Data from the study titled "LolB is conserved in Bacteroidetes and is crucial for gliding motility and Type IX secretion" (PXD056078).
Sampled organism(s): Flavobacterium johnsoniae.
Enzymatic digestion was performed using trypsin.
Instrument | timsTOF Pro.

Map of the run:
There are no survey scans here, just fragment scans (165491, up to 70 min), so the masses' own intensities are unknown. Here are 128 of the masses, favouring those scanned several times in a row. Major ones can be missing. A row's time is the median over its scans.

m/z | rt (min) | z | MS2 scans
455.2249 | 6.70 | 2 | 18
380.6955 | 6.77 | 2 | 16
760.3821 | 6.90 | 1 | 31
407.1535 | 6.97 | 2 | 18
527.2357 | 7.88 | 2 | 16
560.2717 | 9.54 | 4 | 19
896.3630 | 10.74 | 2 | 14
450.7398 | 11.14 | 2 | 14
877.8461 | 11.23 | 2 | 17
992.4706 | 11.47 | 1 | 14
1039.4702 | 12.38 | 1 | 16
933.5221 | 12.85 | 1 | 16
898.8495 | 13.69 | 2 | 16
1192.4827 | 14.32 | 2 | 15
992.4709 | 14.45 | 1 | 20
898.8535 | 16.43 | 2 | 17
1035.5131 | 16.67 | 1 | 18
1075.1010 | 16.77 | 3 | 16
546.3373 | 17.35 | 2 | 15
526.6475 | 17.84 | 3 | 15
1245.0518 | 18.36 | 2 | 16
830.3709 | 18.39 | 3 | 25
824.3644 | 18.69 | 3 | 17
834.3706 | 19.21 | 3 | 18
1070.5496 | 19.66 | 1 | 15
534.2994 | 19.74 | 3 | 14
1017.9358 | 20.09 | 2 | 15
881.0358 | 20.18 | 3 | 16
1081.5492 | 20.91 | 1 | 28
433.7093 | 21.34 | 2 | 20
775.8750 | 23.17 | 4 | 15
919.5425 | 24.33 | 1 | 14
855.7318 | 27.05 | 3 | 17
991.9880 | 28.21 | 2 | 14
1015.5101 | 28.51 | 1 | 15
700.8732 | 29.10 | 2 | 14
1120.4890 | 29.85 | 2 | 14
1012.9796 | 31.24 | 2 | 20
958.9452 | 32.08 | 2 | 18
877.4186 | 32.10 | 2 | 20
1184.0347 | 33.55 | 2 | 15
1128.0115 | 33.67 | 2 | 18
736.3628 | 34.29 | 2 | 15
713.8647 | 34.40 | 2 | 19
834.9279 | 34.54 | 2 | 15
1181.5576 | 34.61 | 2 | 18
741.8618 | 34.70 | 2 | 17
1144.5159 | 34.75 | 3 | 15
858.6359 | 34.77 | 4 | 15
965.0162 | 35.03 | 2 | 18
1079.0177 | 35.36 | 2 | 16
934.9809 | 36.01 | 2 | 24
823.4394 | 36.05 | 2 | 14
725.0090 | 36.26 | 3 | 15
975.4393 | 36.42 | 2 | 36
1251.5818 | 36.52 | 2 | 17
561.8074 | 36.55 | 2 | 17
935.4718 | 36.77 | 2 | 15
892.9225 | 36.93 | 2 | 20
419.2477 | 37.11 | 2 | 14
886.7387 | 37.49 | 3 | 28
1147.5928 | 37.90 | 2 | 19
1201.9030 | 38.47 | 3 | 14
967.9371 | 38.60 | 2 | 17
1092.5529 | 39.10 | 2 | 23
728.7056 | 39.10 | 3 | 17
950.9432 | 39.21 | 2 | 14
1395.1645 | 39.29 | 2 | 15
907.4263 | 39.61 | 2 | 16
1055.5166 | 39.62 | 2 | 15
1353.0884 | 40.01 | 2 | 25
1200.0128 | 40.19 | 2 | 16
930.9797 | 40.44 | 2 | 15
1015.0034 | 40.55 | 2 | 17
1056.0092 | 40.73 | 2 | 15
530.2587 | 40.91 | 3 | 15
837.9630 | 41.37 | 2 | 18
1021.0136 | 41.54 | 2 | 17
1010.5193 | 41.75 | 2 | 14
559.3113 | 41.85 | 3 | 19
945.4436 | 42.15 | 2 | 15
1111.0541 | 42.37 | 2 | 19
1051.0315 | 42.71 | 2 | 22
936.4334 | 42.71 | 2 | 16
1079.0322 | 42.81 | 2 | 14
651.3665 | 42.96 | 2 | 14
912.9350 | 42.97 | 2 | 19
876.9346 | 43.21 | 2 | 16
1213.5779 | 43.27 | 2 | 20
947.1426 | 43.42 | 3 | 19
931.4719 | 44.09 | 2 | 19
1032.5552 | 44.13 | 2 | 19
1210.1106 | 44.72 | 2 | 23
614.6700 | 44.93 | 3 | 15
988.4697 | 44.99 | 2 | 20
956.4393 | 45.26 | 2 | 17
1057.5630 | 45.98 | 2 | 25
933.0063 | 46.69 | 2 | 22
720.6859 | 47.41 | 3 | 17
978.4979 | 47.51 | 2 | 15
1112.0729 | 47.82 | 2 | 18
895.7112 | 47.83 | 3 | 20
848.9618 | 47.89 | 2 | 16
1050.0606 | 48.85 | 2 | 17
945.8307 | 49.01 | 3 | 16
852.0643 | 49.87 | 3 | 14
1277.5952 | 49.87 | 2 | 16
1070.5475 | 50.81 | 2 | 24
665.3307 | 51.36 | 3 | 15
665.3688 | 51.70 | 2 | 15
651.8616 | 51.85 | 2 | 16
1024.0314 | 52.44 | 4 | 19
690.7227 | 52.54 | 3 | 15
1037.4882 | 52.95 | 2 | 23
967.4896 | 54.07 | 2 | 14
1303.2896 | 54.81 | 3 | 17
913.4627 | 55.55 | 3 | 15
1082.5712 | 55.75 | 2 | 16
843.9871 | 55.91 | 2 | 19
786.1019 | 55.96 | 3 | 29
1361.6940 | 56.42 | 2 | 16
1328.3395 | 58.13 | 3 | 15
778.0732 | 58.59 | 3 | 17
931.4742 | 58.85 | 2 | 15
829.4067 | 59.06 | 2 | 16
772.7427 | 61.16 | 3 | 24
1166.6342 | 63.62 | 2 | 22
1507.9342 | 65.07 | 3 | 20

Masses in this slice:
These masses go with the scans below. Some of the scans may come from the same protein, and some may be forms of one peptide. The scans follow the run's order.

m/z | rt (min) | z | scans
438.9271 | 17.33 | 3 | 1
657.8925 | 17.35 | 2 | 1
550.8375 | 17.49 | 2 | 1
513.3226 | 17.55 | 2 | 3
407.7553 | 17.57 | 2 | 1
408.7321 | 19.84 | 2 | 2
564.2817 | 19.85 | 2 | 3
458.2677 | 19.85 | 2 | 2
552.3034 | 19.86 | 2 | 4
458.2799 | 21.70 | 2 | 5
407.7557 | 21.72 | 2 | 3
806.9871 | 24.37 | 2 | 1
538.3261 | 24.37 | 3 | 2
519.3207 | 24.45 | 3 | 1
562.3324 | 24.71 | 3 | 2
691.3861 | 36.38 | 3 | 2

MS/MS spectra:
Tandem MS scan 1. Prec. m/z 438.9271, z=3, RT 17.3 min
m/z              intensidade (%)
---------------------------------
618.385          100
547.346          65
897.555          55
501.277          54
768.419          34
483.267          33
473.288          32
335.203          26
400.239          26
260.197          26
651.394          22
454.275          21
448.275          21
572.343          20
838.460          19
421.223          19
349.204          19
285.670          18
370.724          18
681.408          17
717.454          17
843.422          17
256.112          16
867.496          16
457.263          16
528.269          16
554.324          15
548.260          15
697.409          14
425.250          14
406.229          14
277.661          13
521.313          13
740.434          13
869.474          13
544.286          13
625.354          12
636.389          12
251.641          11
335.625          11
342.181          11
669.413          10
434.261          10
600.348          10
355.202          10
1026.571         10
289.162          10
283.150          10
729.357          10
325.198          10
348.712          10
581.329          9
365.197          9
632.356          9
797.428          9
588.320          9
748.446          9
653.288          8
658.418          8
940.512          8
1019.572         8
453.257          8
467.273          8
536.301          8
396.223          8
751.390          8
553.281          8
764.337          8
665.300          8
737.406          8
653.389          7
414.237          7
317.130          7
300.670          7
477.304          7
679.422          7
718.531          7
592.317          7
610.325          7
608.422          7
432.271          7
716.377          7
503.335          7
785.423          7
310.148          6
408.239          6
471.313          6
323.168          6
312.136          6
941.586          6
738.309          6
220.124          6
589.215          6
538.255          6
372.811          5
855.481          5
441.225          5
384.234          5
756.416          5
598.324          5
Proposed peptide: DRKTPVAVSTIK (confidence 0.99)
Protein: SusC-like TonB-dependent receptor (Fjoh_0736, A5FLZ8)
Annotated peaks:
ion	m/z
y6	618.385
y5	547.346
y9-H2O	897.555
b4	501.277
b4-H2O	483.267
y2	260.197
y4	448.275
b6^2+	349.204
y7	717.454
b8	867.496
b6	697.409
b8-H2O^2+	425.250
b8^2+	434.261
b5	598.324

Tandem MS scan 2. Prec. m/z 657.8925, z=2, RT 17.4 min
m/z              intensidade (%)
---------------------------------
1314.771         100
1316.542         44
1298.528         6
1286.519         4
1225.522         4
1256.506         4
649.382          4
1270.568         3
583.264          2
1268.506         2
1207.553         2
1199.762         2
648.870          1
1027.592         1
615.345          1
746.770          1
Proposed peptide: DRKTPVAVSTIK (confidence 0.60)
Protein: SusC-like TonB-dependent receptor (Fjoh_0736, A5FLZ8), if the peptide is right
Annotated peaks:
ion	m/z
p	1314.771
p-NH3^2+	649.382
y11	1199.762

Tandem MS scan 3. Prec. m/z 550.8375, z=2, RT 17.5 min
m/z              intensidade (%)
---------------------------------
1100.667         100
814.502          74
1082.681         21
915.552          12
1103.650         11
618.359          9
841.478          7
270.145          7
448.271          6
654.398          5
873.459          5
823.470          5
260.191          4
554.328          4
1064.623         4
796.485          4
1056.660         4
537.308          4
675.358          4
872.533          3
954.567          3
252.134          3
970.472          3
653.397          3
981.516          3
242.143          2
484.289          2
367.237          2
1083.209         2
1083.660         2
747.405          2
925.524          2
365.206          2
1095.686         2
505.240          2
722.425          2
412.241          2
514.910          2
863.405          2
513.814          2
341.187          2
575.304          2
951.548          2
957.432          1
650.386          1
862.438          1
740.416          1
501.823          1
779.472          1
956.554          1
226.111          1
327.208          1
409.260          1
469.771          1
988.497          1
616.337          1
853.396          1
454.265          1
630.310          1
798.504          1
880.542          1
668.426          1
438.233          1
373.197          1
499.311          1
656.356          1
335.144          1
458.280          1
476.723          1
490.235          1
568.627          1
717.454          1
Against scan 1, this peptide measures about 214.10 Da lighter. The peaks in common include that scan's y4 and y7. Moved by the same mass, divided by the ion's charge: that scan's b8 to 653.397 (b6 here), b8^2+ to 327.208 (b6^2+ here).
Proposed peptide: K(cam)TPVAVSTIK (confidence 0.80); alternatively (cam)-KTPVAVSTIK (confidence 0.10)
Protein: SusC-like TonB-dependent receptor (Fjoh_0736, A5FLZ8)
Annotated peaks for the leading candidate:
ion	m/z
p	1100.667
y8	814.502
y9	915.552
b8	841.478
b2-NH3	270.145
y4	448.271
b8-H2O	823.470
b5	554.328
y8-H2O	796.485
b5-NH3	537.308
b9	954.567
b6	653.397
int PVAV	367.237
b7-H2O	722.425
b8-H2O^2+	412.241
b7	740.416
b6^2+	327.208
int PVAVS	454.265
y9^2+	458.280
y7	717.454

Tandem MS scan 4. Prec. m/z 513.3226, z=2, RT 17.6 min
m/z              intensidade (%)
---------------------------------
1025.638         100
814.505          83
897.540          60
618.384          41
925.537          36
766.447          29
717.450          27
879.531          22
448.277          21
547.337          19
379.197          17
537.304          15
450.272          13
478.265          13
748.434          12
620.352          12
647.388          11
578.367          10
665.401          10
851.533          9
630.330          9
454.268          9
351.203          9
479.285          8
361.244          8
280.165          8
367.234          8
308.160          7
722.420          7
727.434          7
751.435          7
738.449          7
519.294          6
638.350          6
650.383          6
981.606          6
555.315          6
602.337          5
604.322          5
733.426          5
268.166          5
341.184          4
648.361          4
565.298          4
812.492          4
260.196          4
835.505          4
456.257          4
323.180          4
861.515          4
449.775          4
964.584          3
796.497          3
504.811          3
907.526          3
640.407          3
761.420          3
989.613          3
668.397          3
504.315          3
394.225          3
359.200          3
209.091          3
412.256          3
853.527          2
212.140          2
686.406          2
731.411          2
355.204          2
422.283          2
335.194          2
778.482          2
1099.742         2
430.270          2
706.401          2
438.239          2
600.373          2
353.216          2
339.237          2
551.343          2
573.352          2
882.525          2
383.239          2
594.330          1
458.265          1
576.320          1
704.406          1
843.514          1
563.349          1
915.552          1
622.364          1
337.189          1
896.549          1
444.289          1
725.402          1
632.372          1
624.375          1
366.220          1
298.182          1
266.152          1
Relative to scan 1, this peptide measures about 289.13 Da lighter. Recurring here: that scan's y2, y4, y6 and y7. Moved by the same mass: scan 1's b8 to 578.367 (b6 here).
Proposed peptide: KT(-h2o)PVAVSTIK (confidence 0.90)
Protein: SusC-like TonB-dependent receptor (Fjoh_0736, A5FLZ8)
Annotated peaks:
ion	m/z
p	1025.638
y8	814.505
y9	897.540
y6	618.384
b8	766.447
y7	717.450
b9	879.531
y4	448.277
b8-H2O	748.434
b7-H2O	647.388
b6	578.367
b7	665.401
a9	851.533
int PVAVS	454.268
int T(-h2o)PVA	351.203
y3	361.244
int T(-h2o)PV	280.165
int PVAV	367.234
a8	738.449
int PVAVST	555.315
int PVA	268.166
y2	260.196
b9-H2O	861.515
y8-H2O	796.497
p-NH3^2+	504.811
p-H2O^2+	504.315
b2	212.140
y4-H2O	430.270
y6-H2O	600.373

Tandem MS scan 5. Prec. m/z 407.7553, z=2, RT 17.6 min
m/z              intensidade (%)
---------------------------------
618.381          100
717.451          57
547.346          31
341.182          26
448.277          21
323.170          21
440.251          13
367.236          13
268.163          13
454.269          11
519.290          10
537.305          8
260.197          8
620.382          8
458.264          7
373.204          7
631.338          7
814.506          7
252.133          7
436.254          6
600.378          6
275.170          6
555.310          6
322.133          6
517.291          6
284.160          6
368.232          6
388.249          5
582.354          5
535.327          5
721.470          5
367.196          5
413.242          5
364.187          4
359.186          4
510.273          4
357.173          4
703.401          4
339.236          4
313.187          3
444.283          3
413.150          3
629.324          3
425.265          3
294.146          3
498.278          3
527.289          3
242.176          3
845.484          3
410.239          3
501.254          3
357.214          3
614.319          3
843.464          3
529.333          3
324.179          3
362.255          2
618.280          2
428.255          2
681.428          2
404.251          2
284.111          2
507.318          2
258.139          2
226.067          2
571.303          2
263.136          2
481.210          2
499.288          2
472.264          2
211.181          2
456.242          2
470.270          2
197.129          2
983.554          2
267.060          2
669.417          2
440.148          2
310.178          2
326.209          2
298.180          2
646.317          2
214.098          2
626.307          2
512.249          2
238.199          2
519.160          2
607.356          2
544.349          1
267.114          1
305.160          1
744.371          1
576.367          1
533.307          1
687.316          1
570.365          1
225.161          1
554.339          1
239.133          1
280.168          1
Compared with scan 1, the neutral mass is about 500.26 Da lighter. The peaks in common include scan 1's y2, y4, y5, y6 and y7. Shifted by that mass: that scan's b8 to 367.236 (b4 here).
Proposed peptide: PVAVSTIK (confidence 0.99)
Protein: SusC-like TonB-dependent receptor (Fjoh_0736, A5FLZ8)
Annotated peaks:
ion	m/z
y6	618.381
y7	717.451
y5	547.346
y4	448.277
b4	367.236
b3	268.163
b5	454.269
b6-H2O	537.305
y2	260.197
p	814.506
b5-H2O	436.254
y6-H2O	600.378
b6	555.310
int VAVS	357.214
y5-H2O	529.333
b2	197.129

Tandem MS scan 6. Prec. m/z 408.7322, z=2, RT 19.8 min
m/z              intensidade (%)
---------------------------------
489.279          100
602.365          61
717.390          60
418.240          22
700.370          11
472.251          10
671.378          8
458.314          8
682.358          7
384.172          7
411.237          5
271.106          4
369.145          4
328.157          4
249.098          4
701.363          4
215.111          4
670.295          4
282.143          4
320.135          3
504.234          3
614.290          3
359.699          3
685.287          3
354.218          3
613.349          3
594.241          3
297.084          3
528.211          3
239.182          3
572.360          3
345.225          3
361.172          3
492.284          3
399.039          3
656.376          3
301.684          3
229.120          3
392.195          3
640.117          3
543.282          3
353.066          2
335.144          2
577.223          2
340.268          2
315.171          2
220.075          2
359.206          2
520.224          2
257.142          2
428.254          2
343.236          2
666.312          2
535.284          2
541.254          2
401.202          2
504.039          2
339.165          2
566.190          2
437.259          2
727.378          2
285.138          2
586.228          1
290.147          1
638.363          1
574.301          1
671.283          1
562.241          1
Proposed peptide: VDIAKDR (confidence 0.99)
Protein: SusC-like TonB-dependent receptor (Fjoh_0736, A5FLZ8)
Annotated peaks:
ion	m/z
y4	489.279
y5	602.365
y6	717.390
y3	418.240
y6-NH3	700.370
y4-NH3	472.251
y5^2+	301.684
int DI	229.120
int DIAK	428.254
y2	290.147

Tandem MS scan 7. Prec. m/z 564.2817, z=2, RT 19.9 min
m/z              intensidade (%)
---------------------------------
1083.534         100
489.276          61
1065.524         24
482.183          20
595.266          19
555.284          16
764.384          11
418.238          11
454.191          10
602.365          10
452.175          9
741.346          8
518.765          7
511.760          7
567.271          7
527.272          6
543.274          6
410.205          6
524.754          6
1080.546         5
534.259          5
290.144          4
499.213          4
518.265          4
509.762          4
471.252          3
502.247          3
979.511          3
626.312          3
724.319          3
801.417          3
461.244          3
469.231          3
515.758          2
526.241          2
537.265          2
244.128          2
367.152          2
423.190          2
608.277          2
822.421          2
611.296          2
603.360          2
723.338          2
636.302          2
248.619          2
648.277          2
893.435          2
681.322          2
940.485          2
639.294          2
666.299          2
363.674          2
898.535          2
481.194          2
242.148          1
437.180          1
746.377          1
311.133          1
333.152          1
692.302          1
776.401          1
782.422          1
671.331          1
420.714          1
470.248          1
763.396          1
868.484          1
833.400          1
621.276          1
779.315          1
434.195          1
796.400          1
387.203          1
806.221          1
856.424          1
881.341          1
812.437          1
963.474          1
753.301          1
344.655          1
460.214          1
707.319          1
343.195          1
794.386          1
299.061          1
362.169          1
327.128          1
Relative to scan 6, this peptide measures about 311.10 Da heavier. Recurring here: that scan's y2, y3, y4 and y5.
Proposed peptide: STVVDIAKDR and an aluminium ion in place of three protons (+23.958 Da), position not fixed by the fragments (confidence 0.90)
Protein: SusC-like TonB-dependent receptor (Fjoh_0736, A5FLZ8)
Annotated peaks:
ion	m/z
y4	489.276
p-H2O^2+	555.284
y3	418.238
y5	602.365
y6	741.346
y9-H2O^2+	511.760
y2	290.144
y6-NH3	724.319
y8-H2O^2+	461.244
y7-H2O	822.421
a6	611.296
y6-H2O	723.338
b6	639.294
y7^2+	420.714
y8^2+	470.248
b6-H2O	621.276
y6-H2O^2+	362.169

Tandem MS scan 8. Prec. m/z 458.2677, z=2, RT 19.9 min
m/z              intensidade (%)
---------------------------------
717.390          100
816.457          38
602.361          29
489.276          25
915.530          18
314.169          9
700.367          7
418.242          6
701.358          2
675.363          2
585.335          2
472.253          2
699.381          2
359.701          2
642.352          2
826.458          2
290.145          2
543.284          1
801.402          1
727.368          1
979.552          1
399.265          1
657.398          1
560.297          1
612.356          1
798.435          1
Compared with scan 6, this peptide measures about 99.07 Da heavier. Shared peaks include scan 6's y2, y3, y4, y5 and y6.
Proposed peptide: VVDIAKDR (confidence 0.99)
Protein: SusC-like TonB-dependent receptor (Fjoh_0736, A5FLZ8)
Annotated peaks:
ion	m/z
y6	717.390
y7	816.457
y5	602.361
y4	489.276
p	915.530
b3	314.169
y6-NH3	700.367
y3	418.242
y5-NH3	585.335
y4-NH3	472.253
y6-H2O	699.381
y2	290.145
y7-H2O	798.435

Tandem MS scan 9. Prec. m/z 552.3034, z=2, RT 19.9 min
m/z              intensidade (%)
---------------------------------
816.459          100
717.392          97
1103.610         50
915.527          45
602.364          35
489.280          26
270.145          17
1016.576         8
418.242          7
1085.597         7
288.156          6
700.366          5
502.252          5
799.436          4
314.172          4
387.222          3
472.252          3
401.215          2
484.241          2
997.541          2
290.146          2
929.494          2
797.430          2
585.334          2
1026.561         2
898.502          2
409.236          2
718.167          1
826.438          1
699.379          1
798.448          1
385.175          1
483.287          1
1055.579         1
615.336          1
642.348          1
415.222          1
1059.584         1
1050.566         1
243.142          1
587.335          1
Against scan 7, the neutral mass is about 23.96 Da lighter. Shared peaks include scan 7's y2, y3, y4 and y5. Moved by the same mass: scan 7's b6 to 615.336, y6 to 717.392.
Proposed peptide: STVVDIAKDR (confidence 0.99)
Protein: SusC-like TonB-dependent receptor (Fjoh_0736, A5FLZ8)
Annotated peaks:
ion	m/z
y7	816.459
y6	717.392
p	1103.610
y8	915.527
y5	602.364
y4	489.280
b3-H2O	270.145
y9	1016.576
y3	418.242
b3	288.156
y6-NH3	700.366
b5	502.252
y7-NH3	799.436
int VVD	314.172
b4	387.222
y4-NH3	472.252
y3-NH3	401.215
b5-H2O	484.241
y2	290.146
b9	929.494
y5-NH3	585.334
y8-NH3	898.502
y6-H2O	699.379
y7-H2O	798.448
b6	615.336
int TVVD	415.222

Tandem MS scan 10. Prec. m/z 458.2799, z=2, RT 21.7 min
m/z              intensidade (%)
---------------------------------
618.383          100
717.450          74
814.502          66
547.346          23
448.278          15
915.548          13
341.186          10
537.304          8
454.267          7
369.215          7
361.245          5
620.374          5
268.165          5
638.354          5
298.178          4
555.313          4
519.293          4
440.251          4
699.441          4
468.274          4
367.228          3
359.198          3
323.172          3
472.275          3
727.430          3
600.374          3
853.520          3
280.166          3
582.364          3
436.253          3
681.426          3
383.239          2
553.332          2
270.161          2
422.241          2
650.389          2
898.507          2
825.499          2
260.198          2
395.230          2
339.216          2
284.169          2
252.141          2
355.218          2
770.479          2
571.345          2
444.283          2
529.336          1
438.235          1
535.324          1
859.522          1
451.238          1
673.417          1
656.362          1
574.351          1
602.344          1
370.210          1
Compared with scan 5, this peptide measures about 101.05 Da heavier. Shared peaks include scan 5's y2, y4, y5, y6 and y7. Moved by the same mass: that scan's b2 to 298.178 (b3 here), b3 to 369.215 (b4 here), b5 to 555.313 (b6 here), b6 to 656.362 (b7 here).
Proposed peptide: TPVAVSTIK (confidence 0.99)
Protein: SusC-like TonB-dependent receptor (Fjoh_0736, A5FLZ8)
Annotated peaks:
ion	m/z
y6	618.383
y7	717.450
y8	814.502
y5	547.346
y4	448.278
p	915.548
b6-H2O	537.304
int PVAVS	454.267
b4	369.215
y3	361.245
int PVA	268.165
b7-H2O	638.354
b3	298.178
b6	555.313
y7-H2O	699.441
y6-H2O	600.374
b3-H2O	280.166
y2	260.198
y5-H2O	529.336
b7	656.362

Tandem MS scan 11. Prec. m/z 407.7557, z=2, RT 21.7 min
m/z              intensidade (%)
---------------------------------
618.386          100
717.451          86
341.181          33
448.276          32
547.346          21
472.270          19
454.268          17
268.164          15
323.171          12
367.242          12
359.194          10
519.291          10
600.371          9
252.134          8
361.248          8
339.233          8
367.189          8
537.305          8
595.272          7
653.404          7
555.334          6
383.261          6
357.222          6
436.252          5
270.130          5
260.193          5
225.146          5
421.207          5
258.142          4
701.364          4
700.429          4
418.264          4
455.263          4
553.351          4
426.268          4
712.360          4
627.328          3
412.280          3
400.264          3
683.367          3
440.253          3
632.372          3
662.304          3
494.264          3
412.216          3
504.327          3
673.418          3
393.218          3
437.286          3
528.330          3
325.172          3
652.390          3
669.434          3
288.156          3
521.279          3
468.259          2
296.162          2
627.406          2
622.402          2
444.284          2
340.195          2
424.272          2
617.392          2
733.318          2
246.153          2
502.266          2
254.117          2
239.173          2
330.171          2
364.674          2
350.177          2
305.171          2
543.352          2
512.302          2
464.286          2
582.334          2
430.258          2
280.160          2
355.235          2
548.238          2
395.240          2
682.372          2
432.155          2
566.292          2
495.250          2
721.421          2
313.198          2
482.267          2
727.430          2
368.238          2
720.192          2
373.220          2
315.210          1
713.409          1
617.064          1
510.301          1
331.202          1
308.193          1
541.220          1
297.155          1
The same precursor as scan 5, but 4 min later. The peaks in common include that scan's b3, b5, y2, y4, y5, y6 and y7.
Proposed peptide: PVAVSTIK (confidence 0.99)
Protein: SusC-like TonB-dependent receptor (Fjoh_0736, A5FLZ8)
Annotated peaks:
ion	m/z
y6	618.386
y7	717.451
y4	448.276
y5	547.346
b5	454.268
b3	268.164
int AVST	359.194
y6-H2O	600.371
y3	361.248
b6-H2O	537.305
b5-H2O	436.252
y2	260.193
y7-NH3	700.429
int VST	288.156
y4-H2O	430.258

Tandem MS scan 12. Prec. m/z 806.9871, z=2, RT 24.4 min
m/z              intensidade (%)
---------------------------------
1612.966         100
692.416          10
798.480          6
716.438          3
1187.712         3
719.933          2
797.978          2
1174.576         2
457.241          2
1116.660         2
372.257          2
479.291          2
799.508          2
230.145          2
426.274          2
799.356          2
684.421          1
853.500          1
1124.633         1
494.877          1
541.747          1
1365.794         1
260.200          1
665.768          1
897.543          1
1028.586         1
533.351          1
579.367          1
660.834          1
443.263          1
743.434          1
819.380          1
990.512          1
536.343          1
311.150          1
Proposed peptide: KTPVAVSTIK(cam)AAEIK (confidence 0.35)
Protein: SusC-like TonB-dependent receptor (Fjoh_0736, A5FLZ8), if the peptide is right
Annotated peaks:
ion	m/z
p	1612.966
y13^2+	692.416
p-NH3^2+	798.480
y6	716.438
y11	1187.712
p-H2O^2+	797.978
int K(cam)AAE	457.241
y10	1116.660
b5-H2O	479.291
b4	426.274
y13-H2O	1365.794
y2	260.200
b9	897.543

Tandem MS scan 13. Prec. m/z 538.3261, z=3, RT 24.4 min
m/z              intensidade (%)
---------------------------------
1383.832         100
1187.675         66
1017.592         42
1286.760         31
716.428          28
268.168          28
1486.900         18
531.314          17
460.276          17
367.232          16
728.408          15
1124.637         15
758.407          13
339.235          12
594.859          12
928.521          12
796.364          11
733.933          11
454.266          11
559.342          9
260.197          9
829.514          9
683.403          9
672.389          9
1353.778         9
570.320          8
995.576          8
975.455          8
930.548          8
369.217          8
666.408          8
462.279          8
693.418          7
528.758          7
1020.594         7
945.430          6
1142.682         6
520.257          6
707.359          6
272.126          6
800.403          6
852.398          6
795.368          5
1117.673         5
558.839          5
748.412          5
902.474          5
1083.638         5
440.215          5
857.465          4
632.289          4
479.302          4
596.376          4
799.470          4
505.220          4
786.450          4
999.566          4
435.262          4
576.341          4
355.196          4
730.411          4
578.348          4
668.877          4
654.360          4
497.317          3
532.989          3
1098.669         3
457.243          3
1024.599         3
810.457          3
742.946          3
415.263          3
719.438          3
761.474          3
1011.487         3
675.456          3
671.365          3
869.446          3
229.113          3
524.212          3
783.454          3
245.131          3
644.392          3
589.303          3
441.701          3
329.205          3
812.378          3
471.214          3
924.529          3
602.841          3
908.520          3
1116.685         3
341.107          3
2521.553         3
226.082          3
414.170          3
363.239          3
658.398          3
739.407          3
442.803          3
Proposed peptide: KTPVAVSTIK(cam)AAEIK (confidence 0.90)
Protein: SusC-like TonB-dependent receptor (Fjoh_0736, A5FLZ8)
Annotated peaks:
ion	m/z
y13	1383.832
y9	1017.592
y12	1286.760
y6	716.428
int PVA	268.168
y5	531.314
y4	460.276
int PVAV	367.232
b14^2+	733.933
int PVAVS	454.266
y2	260.197
y7	829.514
b7	683.403
b13	1353.778
y8	930.548
int AAE	272.126
y10^2+	558.839
b5-H2O	479.302
b6	596.376
y9-H2O	999.566
b13-NH3^2+	668.877
b5	497.317
y10-H2O	1098.669
int K(cam)AAE	457.243
y14^2+	742.946
y7^2+	415.263

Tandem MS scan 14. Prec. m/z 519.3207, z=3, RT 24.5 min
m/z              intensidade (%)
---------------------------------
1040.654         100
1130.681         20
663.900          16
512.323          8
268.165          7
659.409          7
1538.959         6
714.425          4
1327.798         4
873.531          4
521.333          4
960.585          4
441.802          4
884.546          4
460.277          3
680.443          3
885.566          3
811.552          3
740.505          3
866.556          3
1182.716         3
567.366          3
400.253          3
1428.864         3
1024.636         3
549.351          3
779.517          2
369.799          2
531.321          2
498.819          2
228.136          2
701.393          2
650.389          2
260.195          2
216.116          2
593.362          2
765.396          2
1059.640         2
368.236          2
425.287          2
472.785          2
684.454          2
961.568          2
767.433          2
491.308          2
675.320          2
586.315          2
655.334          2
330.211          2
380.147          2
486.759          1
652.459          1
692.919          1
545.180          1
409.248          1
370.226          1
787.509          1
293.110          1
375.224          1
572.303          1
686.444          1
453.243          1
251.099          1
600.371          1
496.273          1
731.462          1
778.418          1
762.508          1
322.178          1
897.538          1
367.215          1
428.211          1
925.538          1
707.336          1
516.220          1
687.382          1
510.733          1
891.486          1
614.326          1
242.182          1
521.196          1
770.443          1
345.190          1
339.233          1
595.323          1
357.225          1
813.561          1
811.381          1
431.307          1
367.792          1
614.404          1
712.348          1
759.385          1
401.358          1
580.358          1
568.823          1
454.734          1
Against scan 13, this peptide measures about 57.02 Da lighter. The peaks in common include that scan's y2, y4 and y5. Shifted by that mass, divided by the ion's charge: that scan's y6 to 659.409, y8 to 873.531, y9 to 960.585, y14^2+ to 714.425.
Proposed peptide: KTPVAVSTIKAAEIK (confidence 0.99)
Protein: SusC-like TonB-dependent receptor (Fjoh_0736, A5FLZ8)
Annotated peaks:
ion	m/z
y11	1130.681
y13^2+	663.900
int PVA	268.165
y6	659.409
y14^2+	714.425
y8	873.531
y9	960.585
y4	460.277
y5	531.321
y2	260.195
y10	1059.640
b8-NH3	767.433
y6^2+	330.211
b4-NH3	409.248
b9	897.538

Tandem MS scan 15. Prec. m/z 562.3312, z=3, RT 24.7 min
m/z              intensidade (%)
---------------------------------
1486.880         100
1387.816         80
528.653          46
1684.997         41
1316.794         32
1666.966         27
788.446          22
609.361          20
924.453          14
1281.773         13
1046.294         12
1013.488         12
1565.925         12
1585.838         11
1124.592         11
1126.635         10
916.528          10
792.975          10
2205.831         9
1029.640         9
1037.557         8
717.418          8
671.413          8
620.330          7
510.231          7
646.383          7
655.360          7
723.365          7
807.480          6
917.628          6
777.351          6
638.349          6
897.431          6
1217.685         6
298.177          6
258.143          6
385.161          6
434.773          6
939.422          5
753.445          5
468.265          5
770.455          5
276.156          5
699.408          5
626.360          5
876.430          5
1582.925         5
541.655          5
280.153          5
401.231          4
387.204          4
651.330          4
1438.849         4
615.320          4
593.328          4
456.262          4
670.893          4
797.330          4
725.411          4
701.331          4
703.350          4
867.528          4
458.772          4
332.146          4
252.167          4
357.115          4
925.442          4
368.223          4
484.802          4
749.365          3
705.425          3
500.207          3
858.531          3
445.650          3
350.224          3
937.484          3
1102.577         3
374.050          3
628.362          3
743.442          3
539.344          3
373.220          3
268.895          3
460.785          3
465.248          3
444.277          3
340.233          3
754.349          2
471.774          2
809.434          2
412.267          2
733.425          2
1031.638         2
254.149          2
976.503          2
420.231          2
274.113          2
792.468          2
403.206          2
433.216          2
Against scan 10, the neutral mass is about 769.43 Da heavier. Shared peaks include that scan's b3. Moved by the same mass: that scan's y2 to 1029.640 (y9 here), y5 to 1316.794 (y12 here), y6 to 1387.816 (y13 here), y7 to 1486.880 (y14 here).
Proposed peptide: TPVAVSTIKAAEIKEK (confidence 0.99)
Protein: SusC-like TonB-dependent receptor (Fjoh_0736, A5FLZ8)
Annotated peaks:
ion	m/z
y14	1486.880
y13	1387.816
y15^3+	528.653
p	1684.997
y12	1316.794
y7	788.446
y11^2+	609.361
y15-H2O	1565.925
y8	916.528
y9	1029.640
y6	717.418
y5	646.383
b7-H2O	638.349
b3	298.177
y2-H2O	258.143
y7-H2O	770.455
y2	276.156
y6-H2O	699.408
y8^2+	458.772
b10^2+	484.802
b14^2+	705.425
y5-H2O	628.362
y15^2+	792.468

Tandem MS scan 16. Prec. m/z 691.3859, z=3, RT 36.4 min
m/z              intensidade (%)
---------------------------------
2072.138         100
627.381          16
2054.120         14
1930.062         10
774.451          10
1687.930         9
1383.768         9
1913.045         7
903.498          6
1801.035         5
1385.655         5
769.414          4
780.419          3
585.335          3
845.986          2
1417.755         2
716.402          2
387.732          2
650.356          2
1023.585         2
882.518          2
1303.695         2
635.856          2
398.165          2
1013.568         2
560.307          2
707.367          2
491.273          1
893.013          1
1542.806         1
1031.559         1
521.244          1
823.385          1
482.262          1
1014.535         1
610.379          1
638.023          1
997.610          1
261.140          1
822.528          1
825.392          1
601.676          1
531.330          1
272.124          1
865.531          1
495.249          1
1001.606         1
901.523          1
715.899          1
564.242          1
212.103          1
Proposed peptide: AAEIKEKLGTQEFPEILR (confidence 0.99)
Protein: SusC-like TonB-dependent receptor (Fjoh_0736, A5FLZ8)
Annotated peaks:
ion	m/z
p	2072.138
y5	627.381
y16	1930.062
y6	774.451
y14	1687.930
y16-NH3	1913.045
y7	903.498
y15	1801.035
y13^2+	780.419
b11^2+	585.335
y6^2+	387.732
b10-H2O	1023.585
b14	1542.806
y8	1031.559
y8-NH3	1014.535
b3	272.124
b8-H2O	865.531
y12^2+	715.899

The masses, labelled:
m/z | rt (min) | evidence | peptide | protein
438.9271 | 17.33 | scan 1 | DRKTPVAVSTIK | SusC-like TonB-dependent receptor (A5FLZ8)
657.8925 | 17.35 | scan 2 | DRKTPVAVSTIK (uncertain) | SusC-like TonB-dependent receptor (A5FLZ8), if the peptide is right
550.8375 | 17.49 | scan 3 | K(cam)TPVAVSTIK (site uncertain) | SusC-like TonB-dependent receptor (A5FLZ8)
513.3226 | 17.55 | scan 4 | KT(-h2o)PVAVSTIK | SusC-like TonB-dependent receptor (A5FLZ8)
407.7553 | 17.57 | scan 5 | PVAVSTIK | SusC-like TonB-dependent receptor (A5FLZ8)
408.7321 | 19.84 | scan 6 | VDIAKDR | SusC-like TonB-dependent receptor (A5FLZ8)
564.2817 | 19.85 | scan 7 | STVVDIAKDR, carrying an aluminium ion in place of three protons (+23.958 Da) at an undetermined site | SusC-like TonB-dependent receptor (A5FLZ8)
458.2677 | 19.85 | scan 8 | VVDIAKDR | SusC-like TonB-dependent receptor (A5FLZ8)
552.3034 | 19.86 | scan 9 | STVVDIAKDR | SusC-like TonB-dependent receptor (A5FLZ8)
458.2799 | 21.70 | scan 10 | TPVAVSTIK | SusC-like TonB-dependent receptor (A5FLZ8)
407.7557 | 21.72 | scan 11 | PVAVSTIK | SusC-like TonB-dependent receptor (A5FLZ8)
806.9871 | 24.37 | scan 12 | KTPVAVSTIK(cam)AAEIK (only a guess) | SusC-like TonB-dependent receptor (A5FLZ8), if the peptide is right
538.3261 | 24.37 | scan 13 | KTPVAVSTIK(cam)AAEIK | SusC-like TonB-dependent receptor (A5FLZ8)
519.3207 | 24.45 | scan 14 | KTPVAVSTIKAAEIK | SusC-like TonB-dependent receptor (A5FLZ8)
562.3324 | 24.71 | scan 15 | TPVAVSTIKAAEIKEK | SusC-like TonB-dependent receptor (A5FLZ8)
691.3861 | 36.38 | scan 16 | AAEIKEKLGTQEFPEILR | SusC-like TonB-dependent receptor (A5FLZ8)

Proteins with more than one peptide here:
- Scans 1, 3, 4, 5, 6, 7, 8, 9, 10, 11, 13, 14, 15 and 16: 10 peptides of SusC-like TonB-dependent receptor (Fjoh_0736, A5FLZ8). These scans cover residues 112-149 of its 942 residues. Scans 2 and 12 may belong here too.